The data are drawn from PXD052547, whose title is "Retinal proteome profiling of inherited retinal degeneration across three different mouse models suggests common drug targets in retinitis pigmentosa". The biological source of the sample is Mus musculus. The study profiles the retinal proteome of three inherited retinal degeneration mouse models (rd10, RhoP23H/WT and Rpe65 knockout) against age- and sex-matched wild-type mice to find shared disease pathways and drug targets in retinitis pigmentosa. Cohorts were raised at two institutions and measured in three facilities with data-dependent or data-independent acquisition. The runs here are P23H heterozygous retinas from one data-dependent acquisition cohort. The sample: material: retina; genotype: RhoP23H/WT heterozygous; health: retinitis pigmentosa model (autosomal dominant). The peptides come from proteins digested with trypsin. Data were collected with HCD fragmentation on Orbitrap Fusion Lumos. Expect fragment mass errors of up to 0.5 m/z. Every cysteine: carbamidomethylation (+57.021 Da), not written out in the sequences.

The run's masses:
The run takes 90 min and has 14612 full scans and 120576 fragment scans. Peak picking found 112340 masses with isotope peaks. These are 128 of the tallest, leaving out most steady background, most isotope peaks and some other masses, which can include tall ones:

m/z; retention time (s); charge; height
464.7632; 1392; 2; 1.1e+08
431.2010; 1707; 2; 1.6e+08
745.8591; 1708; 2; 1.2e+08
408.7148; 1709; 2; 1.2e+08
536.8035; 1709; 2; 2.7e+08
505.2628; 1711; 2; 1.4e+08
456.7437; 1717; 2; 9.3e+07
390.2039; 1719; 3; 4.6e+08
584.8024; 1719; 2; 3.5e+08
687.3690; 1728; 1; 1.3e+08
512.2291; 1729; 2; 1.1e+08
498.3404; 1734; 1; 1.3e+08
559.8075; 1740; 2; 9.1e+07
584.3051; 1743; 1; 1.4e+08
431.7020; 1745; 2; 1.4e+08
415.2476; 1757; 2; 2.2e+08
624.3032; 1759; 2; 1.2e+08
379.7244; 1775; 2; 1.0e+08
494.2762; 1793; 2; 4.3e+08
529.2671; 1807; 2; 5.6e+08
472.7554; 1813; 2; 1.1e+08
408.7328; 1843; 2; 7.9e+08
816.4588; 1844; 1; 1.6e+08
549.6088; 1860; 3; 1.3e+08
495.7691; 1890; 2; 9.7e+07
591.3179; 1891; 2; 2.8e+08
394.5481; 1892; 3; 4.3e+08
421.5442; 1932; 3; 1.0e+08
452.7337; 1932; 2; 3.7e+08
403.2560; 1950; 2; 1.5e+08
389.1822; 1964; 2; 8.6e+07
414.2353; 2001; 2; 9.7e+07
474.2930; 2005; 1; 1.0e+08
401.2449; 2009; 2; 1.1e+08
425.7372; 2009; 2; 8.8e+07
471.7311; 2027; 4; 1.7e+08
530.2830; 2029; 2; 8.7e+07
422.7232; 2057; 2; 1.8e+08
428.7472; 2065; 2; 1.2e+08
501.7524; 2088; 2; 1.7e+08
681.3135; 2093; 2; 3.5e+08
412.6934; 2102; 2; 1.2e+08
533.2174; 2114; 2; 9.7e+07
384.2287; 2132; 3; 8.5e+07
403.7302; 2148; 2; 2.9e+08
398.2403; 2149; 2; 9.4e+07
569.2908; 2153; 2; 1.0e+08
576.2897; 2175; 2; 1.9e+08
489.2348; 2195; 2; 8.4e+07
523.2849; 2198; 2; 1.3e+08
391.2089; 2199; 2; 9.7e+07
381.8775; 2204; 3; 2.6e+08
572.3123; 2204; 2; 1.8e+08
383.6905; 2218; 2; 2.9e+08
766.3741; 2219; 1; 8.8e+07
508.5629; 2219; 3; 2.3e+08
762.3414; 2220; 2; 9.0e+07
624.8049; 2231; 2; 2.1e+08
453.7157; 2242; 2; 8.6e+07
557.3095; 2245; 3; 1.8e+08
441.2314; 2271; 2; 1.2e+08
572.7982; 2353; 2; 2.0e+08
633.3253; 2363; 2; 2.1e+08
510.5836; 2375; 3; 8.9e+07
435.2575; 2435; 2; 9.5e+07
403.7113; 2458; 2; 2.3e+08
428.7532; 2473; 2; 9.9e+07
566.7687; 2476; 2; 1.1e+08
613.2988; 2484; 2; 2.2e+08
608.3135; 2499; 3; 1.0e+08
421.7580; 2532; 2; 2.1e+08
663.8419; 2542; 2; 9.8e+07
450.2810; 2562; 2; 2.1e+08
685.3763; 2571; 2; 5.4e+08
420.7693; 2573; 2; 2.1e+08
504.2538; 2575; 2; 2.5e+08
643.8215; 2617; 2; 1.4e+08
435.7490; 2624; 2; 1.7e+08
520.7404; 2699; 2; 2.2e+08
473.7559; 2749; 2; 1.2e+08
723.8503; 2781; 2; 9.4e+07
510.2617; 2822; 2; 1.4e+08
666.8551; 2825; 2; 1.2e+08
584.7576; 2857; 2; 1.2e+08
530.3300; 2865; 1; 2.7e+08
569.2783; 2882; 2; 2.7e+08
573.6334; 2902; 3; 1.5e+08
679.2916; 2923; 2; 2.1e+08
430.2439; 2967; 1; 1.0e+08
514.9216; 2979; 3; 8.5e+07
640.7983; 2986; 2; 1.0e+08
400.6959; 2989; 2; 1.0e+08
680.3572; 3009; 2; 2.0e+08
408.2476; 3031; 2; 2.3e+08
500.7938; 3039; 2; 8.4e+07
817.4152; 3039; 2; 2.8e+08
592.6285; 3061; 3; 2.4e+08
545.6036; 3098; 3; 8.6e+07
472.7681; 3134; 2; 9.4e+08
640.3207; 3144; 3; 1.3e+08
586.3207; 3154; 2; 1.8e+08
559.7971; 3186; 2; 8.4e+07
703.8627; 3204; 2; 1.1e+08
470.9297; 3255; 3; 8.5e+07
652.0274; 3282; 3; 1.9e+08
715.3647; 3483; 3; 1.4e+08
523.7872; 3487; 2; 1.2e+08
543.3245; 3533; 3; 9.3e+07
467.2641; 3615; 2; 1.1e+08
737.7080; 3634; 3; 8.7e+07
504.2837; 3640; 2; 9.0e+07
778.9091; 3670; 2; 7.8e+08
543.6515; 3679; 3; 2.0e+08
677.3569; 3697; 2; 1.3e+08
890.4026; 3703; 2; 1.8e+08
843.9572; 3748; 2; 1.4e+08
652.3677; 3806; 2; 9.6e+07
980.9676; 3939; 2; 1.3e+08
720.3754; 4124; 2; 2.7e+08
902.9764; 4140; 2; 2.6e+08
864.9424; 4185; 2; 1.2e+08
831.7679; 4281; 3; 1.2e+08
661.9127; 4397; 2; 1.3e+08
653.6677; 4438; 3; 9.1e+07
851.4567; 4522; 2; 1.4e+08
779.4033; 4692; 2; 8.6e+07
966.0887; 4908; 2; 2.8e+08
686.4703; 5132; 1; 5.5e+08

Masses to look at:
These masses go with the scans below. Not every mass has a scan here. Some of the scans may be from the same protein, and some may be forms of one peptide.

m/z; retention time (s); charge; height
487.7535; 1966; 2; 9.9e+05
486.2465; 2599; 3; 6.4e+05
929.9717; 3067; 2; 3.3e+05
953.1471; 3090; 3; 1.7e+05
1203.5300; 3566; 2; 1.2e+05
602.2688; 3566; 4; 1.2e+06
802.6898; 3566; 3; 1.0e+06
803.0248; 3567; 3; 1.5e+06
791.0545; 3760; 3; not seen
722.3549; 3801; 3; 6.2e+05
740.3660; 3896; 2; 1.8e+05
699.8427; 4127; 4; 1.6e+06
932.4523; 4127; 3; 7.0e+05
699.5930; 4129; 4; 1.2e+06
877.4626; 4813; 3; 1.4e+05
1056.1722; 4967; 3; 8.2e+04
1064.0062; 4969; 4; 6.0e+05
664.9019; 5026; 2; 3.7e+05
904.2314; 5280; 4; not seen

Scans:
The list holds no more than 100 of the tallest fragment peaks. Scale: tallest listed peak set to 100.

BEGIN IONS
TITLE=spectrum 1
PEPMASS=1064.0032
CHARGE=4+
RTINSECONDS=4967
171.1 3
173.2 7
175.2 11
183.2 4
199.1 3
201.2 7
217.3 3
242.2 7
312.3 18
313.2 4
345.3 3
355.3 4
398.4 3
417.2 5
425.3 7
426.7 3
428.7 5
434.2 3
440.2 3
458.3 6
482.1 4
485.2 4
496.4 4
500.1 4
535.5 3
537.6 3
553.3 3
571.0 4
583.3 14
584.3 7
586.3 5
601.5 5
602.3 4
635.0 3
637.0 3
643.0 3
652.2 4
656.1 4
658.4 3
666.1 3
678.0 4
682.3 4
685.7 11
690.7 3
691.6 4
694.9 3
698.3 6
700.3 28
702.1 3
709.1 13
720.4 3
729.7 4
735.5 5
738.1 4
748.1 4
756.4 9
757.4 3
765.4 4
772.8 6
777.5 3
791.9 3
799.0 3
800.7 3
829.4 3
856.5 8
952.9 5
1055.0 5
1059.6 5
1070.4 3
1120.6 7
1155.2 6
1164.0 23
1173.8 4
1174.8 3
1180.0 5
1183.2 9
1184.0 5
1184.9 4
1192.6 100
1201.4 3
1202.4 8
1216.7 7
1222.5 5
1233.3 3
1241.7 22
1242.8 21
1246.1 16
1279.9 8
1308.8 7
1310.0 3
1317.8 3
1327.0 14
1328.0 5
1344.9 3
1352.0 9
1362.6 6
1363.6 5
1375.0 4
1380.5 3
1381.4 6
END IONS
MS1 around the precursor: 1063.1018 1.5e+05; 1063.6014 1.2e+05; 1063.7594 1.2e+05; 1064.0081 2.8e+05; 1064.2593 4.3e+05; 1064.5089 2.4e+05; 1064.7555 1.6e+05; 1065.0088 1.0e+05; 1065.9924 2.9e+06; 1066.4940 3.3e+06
Fragment ions: 175.2 y1 | 312.3 y2 | 425.3 y3 | 496.4 y4 | 583.3 y5 | 856.5 y8 | 1120.6 y20++ | 1164.0 y21++ | 1192.6 y22++ | 1327.0 y25++ | 1246.1 y35+++ | 1279.9 y36+++ | 1352.0 y38+++ | 201.2 b2 | 709.1 b13++ | 183.2 b2-H2O | 756.4 b14-H2O++ | 173.2 a2 | 584.3 y5 isotope
Candidates:
1. ISESTAQNYAHLTIAGLVGSIDN[Deamidated]DFCGTDMTIGTDSALHR: 0.70
Source protein: ATP-dependent 6-phosphofructokinase, liver type (Pfkl, P12382), if the peptide is right

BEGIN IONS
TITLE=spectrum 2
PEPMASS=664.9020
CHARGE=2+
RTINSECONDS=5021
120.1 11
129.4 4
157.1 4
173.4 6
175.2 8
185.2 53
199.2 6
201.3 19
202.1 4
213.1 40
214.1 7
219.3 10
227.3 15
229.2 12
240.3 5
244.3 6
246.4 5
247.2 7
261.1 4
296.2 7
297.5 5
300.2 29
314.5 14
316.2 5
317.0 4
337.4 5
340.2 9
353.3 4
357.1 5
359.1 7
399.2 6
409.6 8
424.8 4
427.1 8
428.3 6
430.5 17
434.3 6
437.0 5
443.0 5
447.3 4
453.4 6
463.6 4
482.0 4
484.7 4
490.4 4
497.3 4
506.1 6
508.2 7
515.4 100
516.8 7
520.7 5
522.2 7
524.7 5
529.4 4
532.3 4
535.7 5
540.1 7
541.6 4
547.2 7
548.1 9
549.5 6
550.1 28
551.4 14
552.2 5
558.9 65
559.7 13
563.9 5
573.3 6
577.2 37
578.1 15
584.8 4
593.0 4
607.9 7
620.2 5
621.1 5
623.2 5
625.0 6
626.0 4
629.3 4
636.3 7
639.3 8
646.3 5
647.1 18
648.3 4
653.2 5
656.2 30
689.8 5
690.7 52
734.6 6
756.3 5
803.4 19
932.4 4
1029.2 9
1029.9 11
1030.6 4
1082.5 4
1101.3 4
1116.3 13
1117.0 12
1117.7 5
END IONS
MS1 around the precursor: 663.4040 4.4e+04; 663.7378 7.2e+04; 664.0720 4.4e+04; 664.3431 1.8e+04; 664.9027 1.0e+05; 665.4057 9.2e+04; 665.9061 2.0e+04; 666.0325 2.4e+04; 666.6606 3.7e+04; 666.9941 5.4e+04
Fragment ions: 175.2 y1 | 359.1 y3 | 430.5 y4 | 577.2 y5 | 690.7 y6 | 803.4 y7 | 1029.9 y9 | 515.4 y9++ | 558.9 y10++ | 213.1 b2 | 300.2 b3 | 639.3 b6 | 157.1 y1-H2O | 229.2 y2-NH3 | 508.2 b5-H2O | 185.2 a2 | 656.2 parent-H2O++ | 120.1 Imm-F | 578.1 y5 isotope
Candidates:
1. VLSPELLFALAR: 0.99
Source protein: Fucose mutarotase (Fuom, Q8R2K1)

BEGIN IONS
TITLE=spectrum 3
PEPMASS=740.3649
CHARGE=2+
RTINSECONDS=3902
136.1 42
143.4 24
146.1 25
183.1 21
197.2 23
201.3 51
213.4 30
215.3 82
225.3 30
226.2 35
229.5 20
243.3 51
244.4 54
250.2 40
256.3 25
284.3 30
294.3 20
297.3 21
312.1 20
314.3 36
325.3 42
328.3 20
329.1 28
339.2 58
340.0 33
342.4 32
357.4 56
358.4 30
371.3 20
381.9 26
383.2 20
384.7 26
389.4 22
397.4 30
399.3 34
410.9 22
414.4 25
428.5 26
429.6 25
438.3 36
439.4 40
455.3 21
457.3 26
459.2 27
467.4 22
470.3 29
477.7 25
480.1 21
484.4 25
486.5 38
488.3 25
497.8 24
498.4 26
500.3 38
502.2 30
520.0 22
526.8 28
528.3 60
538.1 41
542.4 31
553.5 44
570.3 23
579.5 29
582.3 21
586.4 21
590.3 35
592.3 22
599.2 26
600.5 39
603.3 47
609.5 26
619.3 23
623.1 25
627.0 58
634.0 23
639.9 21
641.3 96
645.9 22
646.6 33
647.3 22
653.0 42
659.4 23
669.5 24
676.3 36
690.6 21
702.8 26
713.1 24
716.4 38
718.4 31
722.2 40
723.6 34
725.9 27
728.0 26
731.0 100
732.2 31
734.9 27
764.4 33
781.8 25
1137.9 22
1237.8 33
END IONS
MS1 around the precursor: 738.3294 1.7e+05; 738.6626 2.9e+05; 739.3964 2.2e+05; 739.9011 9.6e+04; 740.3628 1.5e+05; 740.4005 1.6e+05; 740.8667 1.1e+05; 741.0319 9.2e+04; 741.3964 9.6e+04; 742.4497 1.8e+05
Fragment ions: 389.4 y3 | 488.3 y4 | 603.3 y5 | 716.4 y6 | 1237.8 y10 | 243.3 b2 | 357.4 b3 | 764.4 b6 | 371.3 y3-H2O | 470.3 y4-H2O | 586.4 y5-NH3 | 225.3 b2-H2O | 339.2 b3-H2O | 502.2 b4-H2O | 215.3 a2 | 136.1 Imm-Y
Candidates:
1. ELNYDELDVELK: 0.99
Source protein: Protein PTHB1 (Bbs9, Q811G0)

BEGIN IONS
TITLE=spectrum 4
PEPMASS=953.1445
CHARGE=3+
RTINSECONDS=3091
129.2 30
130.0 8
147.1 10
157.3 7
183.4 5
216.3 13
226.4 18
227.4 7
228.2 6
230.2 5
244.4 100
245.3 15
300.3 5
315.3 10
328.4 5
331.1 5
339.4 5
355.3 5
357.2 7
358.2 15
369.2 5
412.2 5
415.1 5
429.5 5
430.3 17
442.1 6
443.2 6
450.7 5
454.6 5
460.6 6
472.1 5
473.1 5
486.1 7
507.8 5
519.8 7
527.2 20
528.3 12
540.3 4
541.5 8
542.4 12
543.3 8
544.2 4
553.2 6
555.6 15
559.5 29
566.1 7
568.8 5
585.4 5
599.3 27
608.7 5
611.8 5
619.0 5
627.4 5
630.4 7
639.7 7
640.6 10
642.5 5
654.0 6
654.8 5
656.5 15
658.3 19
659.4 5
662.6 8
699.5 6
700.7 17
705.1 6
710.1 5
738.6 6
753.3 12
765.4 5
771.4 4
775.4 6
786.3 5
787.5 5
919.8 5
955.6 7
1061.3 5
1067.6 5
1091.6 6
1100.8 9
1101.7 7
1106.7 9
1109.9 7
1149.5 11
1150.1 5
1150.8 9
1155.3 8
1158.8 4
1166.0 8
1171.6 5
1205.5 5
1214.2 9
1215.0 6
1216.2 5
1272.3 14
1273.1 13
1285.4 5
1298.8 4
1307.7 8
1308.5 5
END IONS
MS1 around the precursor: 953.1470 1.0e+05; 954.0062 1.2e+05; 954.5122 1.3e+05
Fragment ions: 147.1 y1 | 244.4 y2 | 527.2 y5 | 642.5 y6 | 771.4 y7 | 1109.9 y10 | 555.6 y10++ | 599.3 y11++ | 656.5 y12++ | 1100.8 y21++ | 1272.3 y24++ | 315.3 b3 | 430.3 b4 | 559.5 b5 | 658.3 b6 | 1307.7 b25++ | 129.2 y1-H2O | 542.4 b5-NH3 | 1171.6 b11-NH3 | 659.4 b6 isotope
Candidates:
1. VSKDEVQN[Deamidated]EGTAAESDSPLKEDGLLPK: 0.40
2. VSKDEVQ[Deamidated]NEGTAAESDSPLKEDGLLPK: 0.30
3. VSKDEVQNEGTAAESDSPLKEDGLLPK at M+1: 0.20
Source protein: Cell cycle and apoptosis regulator protein 2 (Ccar2, Q8VDP4)

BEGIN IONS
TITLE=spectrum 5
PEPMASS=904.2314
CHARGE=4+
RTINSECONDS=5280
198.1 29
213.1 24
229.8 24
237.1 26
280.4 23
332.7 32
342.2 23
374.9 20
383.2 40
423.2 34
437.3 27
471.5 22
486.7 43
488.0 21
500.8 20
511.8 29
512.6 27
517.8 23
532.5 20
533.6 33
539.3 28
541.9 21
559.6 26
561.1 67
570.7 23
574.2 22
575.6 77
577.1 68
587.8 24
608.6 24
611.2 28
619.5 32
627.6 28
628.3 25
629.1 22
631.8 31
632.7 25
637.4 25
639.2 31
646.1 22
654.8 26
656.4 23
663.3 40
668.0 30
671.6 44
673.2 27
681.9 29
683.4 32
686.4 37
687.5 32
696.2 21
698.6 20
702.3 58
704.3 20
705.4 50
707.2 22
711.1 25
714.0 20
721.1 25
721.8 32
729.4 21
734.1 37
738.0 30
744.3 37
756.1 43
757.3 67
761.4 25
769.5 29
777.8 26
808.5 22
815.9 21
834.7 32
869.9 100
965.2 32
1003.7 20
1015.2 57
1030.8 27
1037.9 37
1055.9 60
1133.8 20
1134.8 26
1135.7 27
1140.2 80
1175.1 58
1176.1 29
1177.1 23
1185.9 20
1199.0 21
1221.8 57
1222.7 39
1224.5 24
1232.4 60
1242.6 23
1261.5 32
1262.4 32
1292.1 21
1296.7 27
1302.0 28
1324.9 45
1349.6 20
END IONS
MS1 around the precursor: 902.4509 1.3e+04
Fragment ions: 280.4 y5++ | 1261.5 y25++ | 1296.7 y26++ | 237.1 b2 | 437.3 b4 | 332.7 b7++ | 511.8 b11++ | 668.0 b15++ | 1135.7 b25++
Candidates:
1. HVTVIGGGLMGAGIAQVAAATGHTVVLVDQ[Deamidated]TEDILAK: 0.15
2. HVTVIGGGLMGAGIAQVAAATGHTVVLVDQTEDILAK at M+1: 0.05
3. HVTVIGGGLMGAGIAQ[Deamidated]VAAATGHTVVLVDQTEDILAK: 0.05
Source protein: Hydroxyacyl-coenzyme A dehydrogenase, mitochondrial (Hadh, Q61425), if the peptide is right

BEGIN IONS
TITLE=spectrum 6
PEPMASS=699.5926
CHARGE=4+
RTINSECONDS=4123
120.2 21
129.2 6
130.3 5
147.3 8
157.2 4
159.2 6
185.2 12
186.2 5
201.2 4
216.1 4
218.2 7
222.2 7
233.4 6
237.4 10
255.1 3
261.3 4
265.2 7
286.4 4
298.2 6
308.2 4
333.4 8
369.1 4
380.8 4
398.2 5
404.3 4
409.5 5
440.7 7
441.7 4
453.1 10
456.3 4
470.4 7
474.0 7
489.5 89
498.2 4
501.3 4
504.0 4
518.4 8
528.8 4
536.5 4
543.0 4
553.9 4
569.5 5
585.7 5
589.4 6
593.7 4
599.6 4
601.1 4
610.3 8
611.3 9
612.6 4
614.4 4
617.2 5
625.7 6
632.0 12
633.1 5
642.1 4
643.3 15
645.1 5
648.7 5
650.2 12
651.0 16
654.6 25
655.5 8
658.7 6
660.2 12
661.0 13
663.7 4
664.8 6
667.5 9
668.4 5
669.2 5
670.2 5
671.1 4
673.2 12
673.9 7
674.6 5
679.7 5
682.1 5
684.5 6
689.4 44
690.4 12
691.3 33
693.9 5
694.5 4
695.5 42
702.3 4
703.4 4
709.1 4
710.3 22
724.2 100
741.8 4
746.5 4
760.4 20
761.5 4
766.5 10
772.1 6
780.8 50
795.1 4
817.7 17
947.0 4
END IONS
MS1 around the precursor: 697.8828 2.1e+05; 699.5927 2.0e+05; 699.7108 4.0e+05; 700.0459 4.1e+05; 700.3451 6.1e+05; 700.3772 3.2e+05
Fragment ions: 147.3 y1 | 218.2 y2 | 404.3 y3 | 518.4 y4 | 689.4 y6 | 760.4 y7 | 453.1 y9++ | 216.1 b3 | 650.2 b12++ | 724.2 b13++ | 780.8 b14++ | 817.7 y8 or b8 | 695.5 parent-H2O++++ | 120.2 Imm-F | 159.2 Imm-W | 690.4 y6 isotope | 761.5 y7 isotope
Candidates:
1. SGAFGHLFRPDNFIFGQSGAGNNWAK: 0.99
Source protein: Tubulin beta-3 chain (Tubb3, Q9ERD7)

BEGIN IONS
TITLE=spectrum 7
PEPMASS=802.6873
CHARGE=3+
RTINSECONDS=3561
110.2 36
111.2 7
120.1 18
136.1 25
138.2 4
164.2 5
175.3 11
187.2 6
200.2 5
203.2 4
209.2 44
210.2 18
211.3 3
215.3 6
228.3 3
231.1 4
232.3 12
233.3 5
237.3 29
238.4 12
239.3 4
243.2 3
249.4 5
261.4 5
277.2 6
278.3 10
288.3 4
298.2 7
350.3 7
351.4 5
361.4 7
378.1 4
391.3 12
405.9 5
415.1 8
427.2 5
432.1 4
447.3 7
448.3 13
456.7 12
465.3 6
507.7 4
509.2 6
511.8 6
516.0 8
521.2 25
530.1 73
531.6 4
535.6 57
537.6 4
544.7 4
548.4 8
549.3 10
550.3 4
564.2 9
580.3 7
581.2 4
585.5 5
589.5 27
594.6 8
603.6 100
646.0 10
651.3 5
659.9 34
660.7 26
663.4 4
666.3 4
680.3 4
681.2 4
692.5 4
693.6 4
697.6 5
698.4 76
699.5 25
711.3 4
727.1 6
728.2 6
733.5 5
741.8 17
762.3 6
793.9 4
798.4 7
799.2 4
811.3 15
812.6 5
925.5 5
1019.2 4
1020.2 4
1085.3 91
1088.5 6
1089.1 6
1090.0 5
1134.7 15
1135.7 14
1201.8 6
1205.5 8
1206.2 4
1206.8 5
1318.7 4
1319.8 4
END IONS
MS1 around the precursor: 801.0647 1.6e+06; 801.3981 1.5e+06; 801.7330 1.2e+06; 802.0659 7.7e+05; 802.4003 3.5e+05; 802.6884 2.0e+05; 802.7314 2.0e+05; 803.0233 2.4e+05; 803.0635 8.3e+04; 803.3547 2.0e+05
Fragment ions: 175.3 y1 | 232.3 y2 | 361.4 y3 | 448.3 y4 | 698.4 y6 | 925.5 y8 | 1201.8 y10 | 298.2 b2 | 427.2 b3 | 564.2 b4 | 465.3 b7++ | 530.1 b8++ | 1205.5 b9 | 603.6 b9++ | 1318.7 b10 | 659.9 b10++ | 741.8 b11++ | 798.4 b12++ | 110.2 Imm-H | 120.1 Imm-F | 136.1 Imm-Y | 699.5 y6 isotope | 1319.8 b10 isotope
Candidates:
1. CHEHYTTEFLYNLYSSEGR: 0.99
Source protein: ATP-dependent 6-phosphofructokinase, liver type (Pfkl, P12382)

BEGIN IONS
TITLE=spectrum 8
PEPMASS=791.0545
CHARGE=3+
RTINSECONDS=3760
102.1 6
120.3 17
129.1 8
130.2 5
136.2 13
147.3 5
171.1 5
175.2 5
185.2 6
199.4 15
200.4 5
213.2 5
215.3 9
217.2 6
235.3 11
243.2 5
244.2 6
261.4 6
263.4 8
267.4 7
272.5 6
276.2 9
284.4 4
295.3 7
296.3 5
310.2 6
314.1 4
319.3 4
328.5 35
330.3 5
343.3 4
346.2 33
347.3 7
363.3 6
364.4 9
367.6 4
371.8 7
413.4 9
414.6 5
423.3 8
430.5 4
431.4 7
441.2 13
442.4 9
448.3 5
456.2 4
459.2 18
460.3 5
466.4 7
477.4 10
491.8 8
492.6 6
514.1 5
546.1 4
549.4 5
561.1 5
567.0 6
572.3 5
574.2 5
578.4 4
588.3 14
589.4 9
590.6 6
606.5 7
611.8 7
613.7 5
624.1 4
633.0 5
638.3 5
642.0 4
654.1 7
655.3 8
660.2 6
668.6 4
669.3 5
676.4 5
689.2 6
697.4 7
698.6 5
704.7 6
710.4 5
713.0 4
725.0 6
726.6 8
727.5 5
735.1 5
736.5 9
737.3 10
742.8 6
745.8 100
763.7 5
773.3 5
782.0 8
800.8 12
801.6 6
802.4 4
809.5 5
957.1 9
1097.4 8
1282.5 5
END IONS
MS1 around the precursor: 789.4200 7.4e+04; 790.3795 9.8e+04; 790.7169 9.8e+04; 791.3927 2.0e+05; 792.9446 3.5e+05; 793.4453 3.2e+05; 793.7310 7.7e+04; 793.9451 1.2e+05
Fragment ions: 147.3 y1 | 276.2 y2 | 363.3 y3 | 745.8 y13++ | 809.5 y14++ | 217.2 b2 | 346.2 b3 | 459.2 b4 | 129.1 y1-H2O | 441.2 b4-H2O | 102.1 a1 | 588.3 b5-H2O or b10-H2O++ | 736.5 y13-H2O++ or b6-NH3 | 800.8 y14-H2O++ or y14-NH3++ | 120.3 Imm-F | 136.2 Imm-Y | 460.3 b4 isotope
Candidates:
1. ESEIFFQPSQGYRPPPFSEK at M+1: 0.85
Source protein: DmX-like protein 2 (Dmxl2, Q8BPN8)

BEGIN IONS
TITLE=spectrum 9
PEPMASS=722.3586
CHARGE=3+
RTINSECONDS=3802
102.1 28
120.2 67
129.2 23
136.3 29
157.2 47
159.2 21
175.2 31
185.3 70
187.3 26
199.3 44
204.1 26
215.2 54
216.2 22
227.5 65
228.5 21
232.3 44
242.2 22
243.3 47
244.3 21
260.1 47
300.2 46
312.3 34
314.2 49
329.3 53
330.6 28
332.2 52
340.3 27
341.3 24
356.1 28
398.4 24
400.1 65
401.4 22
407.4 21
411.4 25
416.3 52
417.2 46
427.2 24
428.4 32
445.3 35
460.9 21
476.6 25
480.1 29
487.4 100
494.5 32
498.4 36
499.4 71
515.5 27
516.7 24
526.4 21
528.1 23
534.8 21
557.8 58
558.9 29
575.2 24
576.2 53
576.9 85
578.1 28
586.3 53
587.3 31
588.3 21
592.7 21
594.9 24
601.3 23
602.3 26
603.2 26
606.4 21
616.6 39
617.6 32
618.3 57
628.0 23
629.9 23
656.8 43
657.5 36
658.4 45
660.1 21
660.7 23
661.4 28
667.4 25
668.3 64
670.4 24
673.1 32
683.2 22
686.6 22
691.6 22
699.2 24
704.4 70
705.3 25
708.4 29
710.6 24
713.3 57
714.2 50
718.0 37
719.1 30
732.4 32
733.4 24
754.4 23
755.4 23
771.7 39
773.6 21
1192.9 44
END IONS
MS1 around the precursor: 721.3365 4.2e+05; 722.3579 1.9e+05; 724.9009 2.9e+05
Fragment ions: 175.2 y1 | 232.3 y2 | 668.3 y5 | 660.7 y10++ | 718.0 y11++ | 332.2 b3 | 445.3 b4 | 603.2 b6 | 487.4 b9++ | 592.7 b11++ | 427.2 b4-H2O | 136.3 Imm-Y | 159.2 Imm-W
Candidates:
1. DSELASQNKPLWQCYLGR: 0.85
2. RSELSSADSTASTSQAASPRR: 0.10

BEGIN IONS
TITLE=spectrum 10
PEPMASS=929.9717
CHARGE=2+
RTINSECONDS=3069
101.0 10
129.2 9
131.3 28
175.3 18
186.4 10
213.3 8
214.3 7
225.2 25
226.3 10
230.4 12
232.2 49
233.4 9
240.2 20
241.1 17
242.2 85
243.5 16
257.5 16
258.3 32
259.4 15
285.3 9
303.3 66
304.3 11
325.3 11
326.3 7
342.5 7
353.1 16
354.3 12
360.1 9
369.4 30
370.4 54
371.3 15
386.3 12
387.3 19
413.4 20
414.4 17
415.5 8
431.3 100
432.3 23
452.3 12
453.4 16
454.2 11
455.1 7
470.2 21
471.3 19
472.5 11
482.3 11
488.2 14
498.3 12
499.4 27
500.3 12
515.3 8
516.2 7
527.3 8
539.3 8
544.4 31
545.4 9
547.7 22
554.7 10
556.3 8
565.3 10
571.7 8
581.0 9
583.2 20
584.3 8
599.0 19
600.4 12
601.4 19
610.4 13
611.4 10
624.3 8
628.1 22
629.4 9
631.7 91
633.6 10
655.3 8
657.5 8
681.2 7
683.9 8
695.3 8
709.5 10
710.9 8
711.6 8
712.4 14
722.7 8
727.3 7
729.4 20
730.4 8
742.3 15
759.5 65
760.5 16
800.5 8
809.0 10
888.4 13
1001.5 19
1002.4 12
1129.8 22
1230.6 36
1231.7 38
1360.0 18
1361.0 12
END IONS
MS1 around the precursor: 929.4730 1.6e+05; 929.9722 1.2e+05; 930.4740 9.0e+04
Fragment ions: 545.4 y4 | 759.5 y6 | 1231.7 y10 | 500.3 b4 | 729.4 b6 | 800.5 b13++ | 129.2 y1-H2O | 242.2 y2-H2O | 527.3 y4-H2O | 629.4 y5-NH3 | 240.2 b2-H2O | 353.1 b3-H2O | 610.4 b5-H2O | 101.0 a1 | 600.4 a5 | 730.4 b6 isotope | 760.5 y6 isotope
Candidates:
1. QELEQTQNELTRELK: 0.90
2. LQQEETQLEQSIQAGR at M+1: 0.05
Source protein: Kinesin-like protein KIF3B (Kif3b, Q61771)

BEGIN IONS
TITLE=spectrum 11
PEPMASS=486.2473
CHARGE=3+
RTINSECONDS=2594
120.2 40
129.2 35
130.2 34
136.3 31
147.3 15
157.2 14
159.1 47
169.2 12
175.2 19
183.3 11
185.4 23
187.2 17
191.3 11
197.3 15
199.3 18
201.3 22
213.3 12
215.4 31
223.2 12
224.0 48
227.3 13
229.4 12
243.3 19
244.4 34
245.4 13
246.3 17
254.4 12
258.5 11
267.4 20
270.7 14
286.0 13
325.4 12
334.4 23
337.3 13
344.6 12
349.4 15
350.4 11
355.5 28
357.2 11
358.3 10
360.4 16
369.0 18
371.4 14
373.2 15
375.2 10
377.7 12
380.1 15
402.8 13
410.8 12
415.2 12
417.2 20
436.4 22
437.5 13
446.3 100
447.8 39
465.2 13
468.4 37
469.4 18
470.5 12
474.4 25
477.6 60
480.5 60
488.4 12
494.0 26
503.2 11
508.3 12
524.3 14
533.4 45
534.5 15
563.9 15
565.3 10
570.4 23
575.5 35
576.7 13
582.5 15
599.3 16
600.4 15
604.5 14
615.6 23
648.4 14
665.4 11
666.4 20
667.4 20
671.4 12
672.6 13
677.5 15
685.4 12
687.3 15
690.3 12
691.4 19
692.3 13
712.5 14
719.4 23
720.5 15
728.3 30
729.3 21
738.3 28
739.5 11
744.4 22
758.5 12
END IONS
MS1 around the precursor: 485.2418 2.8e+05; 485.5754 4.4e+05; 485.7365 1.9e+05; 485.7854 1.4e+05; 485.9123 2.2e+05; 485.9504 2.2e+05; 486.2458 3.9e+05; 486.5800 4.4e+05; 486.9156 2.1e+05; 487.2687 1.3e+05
Fragment ions: 147.3 y1 | 446.3 y4 | 533.4 y5 | 719.4 y7 | 360.4 y7++ | 494.0 y10++ | 672.6 y13++ | 570.4 b5 | 667.4 b6 | 129.2 y1-H2O | 480.5 parent-H2O+++ | 534.5 y5 isotope
Candidates:
1. LQQTVPADASPDSK: 0.65
2. SYKPVYWSPSSR: 0.10
Source protein: E3 ubiquitin-protein ligase Topors (Topors, Q80Z37), if the peptide is right

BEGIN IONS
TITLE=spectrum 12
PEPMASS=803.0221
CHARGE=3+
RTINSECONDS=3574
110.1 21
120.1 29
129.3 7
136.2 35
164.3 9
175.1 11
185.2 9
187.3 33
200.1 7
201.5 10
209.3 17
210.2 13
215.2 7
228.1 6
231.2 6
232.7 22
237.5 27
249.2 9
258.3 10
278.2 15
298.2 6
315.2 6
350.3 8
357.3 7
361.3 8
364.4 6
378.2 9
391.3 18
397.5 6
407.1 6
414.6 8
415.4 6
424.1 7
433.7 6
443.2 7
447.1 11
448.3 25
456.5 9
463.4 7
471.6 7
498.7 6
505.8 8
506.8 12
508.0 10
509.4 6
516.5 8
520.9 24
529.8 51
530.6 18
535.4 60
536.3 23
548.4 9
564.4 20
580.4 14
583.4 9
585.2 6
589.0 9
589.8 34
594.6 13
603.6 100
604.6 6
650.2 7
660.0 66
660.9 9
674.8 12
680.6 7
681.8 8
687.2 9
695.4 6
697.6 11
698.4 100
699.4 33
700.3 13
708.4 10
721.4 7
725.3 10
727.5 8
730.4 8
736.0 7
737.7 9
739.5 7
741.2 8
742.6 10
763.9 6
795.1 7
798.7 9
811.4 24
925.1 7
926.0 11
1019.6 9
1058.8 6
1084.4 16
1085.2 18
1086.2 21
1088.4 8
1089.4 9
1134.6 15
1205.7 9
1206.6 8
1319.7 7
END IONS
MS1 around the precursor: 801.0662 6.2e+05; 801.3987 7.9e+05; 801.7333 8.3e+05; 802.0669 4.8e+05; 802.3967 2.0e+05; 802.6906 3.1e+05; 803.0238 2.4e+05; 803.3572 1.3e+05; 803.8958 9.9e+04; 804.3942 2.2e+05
Fragment ions: 175.1 y1 | 361.3 y3 | 448.3 y4 | 535.4 y5 | 698.4 y6 | 811.4 y7 | 463.4 y8++ | 674.8 y11++ | 739.5 y12++ | 298.2 b2 | 564.4 b4 | 364.4 b5++ | 529.8 b8++ | 603.6 b9++ | 660.0 b10++ | 798.7 b12++ | 1088.4 b17++ | 215.2 y2-NH3 | 730.4 y12-H2O++ | 594.6 b9-H2O++ | 110.1 Imm-H | 120.1 Imm-F | 136.2 Imm-Y | 536.3 y5 isotope | 699.4 y6 isotope
Candidates:
1. CHEHYTTEFLYNLYSSEGR at M+1: 0.85
Source protein: ATP-dependent 6-phosphofructokinase, liver type (Pfkl, P12382)

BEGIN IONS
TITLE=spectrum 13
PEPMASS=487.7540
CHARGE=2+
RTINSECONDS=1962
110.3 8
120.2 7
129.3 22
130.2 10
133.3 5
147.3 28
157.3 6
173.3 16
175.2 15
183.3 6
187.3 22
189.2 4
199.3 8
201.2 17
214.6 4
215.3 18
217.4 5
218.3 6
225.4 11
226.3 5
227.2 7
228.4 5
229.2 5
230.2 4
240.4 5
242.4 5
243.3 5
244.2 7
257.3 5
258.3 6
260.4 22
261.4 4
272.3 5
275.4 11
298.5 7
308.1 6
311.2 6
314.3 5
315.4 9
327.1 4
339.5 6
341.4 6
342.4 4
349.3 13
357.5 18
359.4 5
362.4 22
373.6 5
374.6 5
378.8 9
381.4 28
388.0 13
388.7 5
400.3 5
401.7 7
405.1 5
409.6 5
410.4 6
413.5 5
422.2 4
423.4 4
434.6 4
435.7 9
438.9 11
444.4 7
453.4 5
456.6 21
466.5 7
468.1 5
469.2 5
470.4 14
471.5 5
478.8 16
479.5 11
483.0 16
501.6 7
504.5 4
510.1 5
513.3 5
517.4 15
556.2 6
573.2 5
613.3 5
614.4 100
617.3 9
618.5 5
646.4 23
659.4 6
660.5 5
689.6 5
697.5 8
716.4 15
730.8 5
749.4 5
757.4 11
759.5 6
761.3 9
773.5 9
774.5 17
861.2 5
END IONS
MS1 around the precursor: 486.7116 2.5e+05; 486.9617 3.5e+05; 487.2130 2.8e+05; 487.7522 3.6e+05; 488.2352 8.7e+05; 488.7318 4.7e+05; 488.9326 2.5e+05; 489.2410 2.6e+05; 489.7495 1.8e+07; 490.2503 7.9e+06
Fragment ions: 147.3 y1 | 218.3 y2 | 659.4 y7 | 716.4 y8 | 773.5 y9 | 201.2 b2 | 315.4 b4 | 129.3 y1-H2O | 183.3 b2-H2O | 173.3 a2
Candidates:
1. EAGGEAAVAAK at M+1: 0.99
Source protein: Adenomatous polyposis coli protein 2 (Apc2, Q9Z1K7)

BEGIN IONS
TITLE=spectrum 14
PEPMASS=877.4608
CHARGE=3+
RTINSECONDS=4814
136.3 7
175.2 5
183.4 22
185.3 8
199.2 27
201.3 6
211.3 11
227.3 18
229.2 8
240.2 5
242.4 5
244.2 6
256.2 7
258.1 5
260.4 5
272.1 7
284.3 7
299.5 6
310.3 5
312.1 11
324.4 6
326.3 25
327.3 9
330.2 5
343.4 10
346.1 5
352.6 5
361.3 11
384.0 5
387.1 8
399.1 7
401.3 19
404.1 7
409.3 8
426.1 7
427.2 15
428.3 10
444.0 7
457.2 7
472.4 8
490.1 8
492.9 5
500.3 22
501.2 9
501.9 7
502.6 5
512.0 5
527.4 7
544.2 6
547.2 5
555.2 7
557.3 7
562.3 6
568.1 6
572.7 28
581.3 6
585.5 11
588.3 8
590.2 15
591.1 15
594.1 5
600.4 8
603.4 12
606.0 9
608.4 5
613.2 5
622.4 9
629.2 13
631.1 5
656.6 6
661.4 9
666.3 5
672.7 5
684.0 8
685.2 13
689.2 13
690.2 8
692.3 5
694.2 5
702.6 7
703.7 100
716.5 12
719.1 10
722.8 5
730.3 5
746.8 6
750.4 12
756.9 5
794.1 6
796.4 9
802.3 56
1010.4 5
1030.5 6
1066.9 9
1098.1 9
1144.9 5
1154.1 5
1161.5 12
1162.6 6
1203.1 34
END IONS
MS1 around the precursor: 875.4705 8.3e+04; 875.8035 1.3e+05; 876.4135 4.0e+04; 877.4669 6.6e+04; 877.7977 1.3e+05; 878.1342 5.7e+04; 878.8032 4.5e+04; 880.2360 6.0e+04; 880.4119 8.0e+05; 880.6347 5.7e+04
Fragment ions: 703.7 y6 | 1030.5 y9 | 1161.5 y10 | 750.4 y14++ | 794.1 y15++ | 1154.1 y21++ | 227.3 b2 | 324.4 b3 | 258.1 y2-H2O | 588.3 y5-H2O | 199.2 a2 | 802.3 y7 or y22+++ | 1162.6 y10 isotope
Candidates:
1. LLPLDTYVESPAAVMDLVPSDKEK: 0.99
Source protein: Fucose mutarotase (Fuom, Q8R2K1)

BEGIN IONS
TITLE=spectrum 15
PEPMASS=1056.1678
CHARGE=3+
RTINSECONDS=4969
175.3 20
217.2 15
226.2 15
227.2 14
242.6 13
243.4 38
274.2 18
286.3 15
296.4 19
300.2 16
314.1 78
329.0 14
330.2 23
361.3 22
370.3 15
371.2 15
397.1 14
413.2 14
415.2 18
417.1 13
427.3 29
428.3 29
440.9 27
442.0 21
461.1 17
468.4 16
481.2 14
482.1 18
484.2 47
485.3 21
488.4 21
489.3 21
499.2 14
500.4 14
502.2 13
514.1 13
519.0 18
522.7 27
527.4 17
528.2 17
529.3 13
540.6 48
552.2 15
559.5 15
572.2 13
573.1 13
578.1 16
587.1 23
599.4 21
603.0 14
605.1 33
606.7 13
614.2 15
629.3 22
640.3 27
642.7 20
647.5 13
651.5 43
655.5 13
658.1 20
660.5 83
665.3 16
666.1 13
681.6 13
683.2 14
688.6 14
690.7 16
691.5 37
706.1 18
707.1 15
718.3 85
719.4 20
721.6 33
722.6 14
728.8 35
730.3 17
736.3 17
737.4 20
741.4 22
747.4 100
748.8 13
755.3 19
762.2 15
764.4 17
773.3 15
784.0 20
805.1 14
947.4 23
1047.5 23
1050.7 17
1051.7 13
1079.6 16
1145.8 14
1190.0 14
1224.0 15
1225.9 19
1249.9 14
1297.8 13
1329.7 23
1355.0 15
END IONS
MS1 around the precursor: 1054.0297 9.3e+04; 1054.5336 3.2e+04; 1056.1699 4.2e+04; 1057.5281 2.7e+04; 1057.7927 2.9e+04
Fragment ions: 175.3 y1 | 274.2 y2 | 361.3 y3 | 489.3 y4 | 660.5 y6 | 747.4 y7 | 947.4 y9 | 1145.8 y11 | 481.2 b4 | 552.2 b5 | 651.5 b6 | 1079.6 b10 | 540.6 b10++ | 605.1 b11++ | 764.4 b7-H2O
Candidates:
1. M[Oxidation]GM[Oxidation]EAVMALLEATPDTPACVVSLSGNQSVR: 0.98
Source protein: ATP-dependent 6-phosphofructokinase, liver type (Pfkl, P12382)

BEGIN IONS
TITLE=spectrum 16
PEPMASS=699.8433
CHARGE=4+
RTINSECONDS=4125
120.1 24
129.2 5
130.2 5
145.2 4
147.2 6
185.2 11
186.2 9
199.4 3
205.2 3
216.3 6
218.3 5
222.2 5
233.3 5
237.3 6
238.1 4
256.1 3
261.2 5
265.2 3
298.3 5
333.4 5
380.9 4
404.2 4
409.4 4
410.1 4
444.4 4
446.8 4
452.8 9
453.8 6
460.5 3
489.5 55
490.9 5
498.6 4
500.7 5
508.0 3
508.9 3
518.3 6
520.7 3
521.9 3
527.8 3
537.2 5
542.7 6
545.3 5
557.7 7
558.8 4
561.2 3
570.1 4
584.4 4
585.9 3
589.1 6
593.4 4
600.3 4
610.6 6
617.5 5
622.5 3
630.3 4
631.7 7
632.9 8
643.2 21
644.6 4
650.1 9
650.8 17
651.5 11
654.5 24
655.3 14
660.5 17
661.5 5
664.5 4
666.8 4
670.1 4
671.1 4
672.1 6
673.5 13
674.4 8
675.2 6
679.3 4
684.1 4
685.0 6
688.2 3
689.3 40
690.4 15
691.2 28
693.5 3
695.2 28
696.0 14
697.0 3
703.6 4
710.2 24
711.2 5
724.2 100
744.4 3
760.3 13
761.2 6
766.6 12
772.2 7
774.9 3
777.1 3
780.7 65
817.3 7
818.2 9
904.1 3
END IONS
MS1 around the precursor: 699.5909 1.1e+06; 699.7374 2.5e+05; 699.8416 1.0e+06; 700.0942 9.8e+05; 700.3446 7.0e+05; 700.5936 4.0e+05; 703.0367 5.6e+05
Fragment ions: 147.2 y1 | 404.2 y3 | 518.3 y4 | 689.3 y6 | 760.3 y7 | 452.8 y9++ | 145.2 b2 | 650.8 b12++ | 724.2 b13++ | 780.7 b14++ | 660.5 y18+++ or b18+++ | 695.2 parent-H2O++++ | 120.1 Imm-F | 690.4 y6 isotope | 761.2 y7 isotope
Candidates:
1. SGAFGHLFRPDNFIFGQSGAGNNWAK at M+1: 0.45
2. SGAFGHLFRPDN[Deamidated]FIFGQSGAGNNWAK: 0.40
Source protein: Tubulin beta-3 chain (Tubb3, Q9ERD7)

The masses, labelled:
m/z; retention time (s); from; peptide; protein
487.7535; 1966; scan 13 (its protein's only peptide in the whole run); EAGGEAAVAAK at M+1; Apc2 (rests on one peptide)
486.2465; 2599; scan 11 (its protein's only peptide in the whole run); LQQTVPADASPDSK (uncertain); Topors, if the peptide is right (rests on one peptide)
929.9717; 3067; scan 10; QELEQTQNELTRELK; Kif3b
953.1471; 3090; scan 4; VSKDEVQN[Deamidated]EGTAAESDSPLKEDGLLPK (modification uncertain); Ccar2
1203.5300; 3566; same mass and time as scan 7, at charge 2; CHEHYTTEFLYNLYSSEGR; Pfkl
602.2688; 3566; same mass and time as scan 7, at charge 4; CHEHYTTEFLYNLYSSEGR; Pfkl
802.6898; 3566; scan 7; CHEHYTTEFLYNLYSSEGR; Pfkl
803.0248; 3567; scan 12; CHEHYTTEFLYNLYSSEGR at M+1; Pfkl
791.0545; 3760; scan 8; ESEIFFQPSQGYRPPPFSEK at M+1; Dmxl2
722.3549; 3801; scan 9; DSELASQNKPLWQCYLGR; -
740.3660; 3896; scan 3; ELNYDELDVELK; Bbs9
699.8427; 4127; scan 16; SGAFGHLFRPDNFIFGQSGAGNNWAK at M+1 (modification uncertain); Tubb3
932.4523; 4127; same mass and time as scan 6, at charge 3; SGAFGHLFRPDNFIFGQSGAGNNWAK; Tubb3
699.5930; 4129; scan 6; SGAFGHLFRPDNFIFGQSGAGNNWAK; Tubb3
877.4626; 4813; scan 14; LLPLDTYVESPAAVMDLVPSDKEK; Fuom
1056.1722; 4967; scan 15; M[Oxidation]GM[Oxidation]EAVMALLEATPDTPACVVSLSGNQSVR; Pfkl
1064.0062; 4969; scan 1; ISESTAQNYAHLTIAGLVGSIDN[Deamidated]DFCGTDMTIGTDSALHR (uncertain); Pfkl, if the peptide is right
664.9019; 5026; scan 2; VLSPELLFALAR; Fuom
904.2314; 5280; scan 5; HVTVIGGGLMGAGIAQVAAATGHTVVLVDQ[Deamidated]TEDILAK (only a guess); Hadh, if the peptide is right

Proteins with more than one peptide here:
- Scans 2 and 14: 2 peptides of Fucose mutarotase (Fuom, Q8R2K1). These scans cover residues 10-21 and 65-88 of its 153 residues.
- Scans 7, 12 and 15: 2 peptides of ATP-dependent 6-phosphofructokinase, liver type (Pfkl, P12382). These scans cover residues 316-345 and 630-648 of its 780 residues. Scan 1 may belong here too.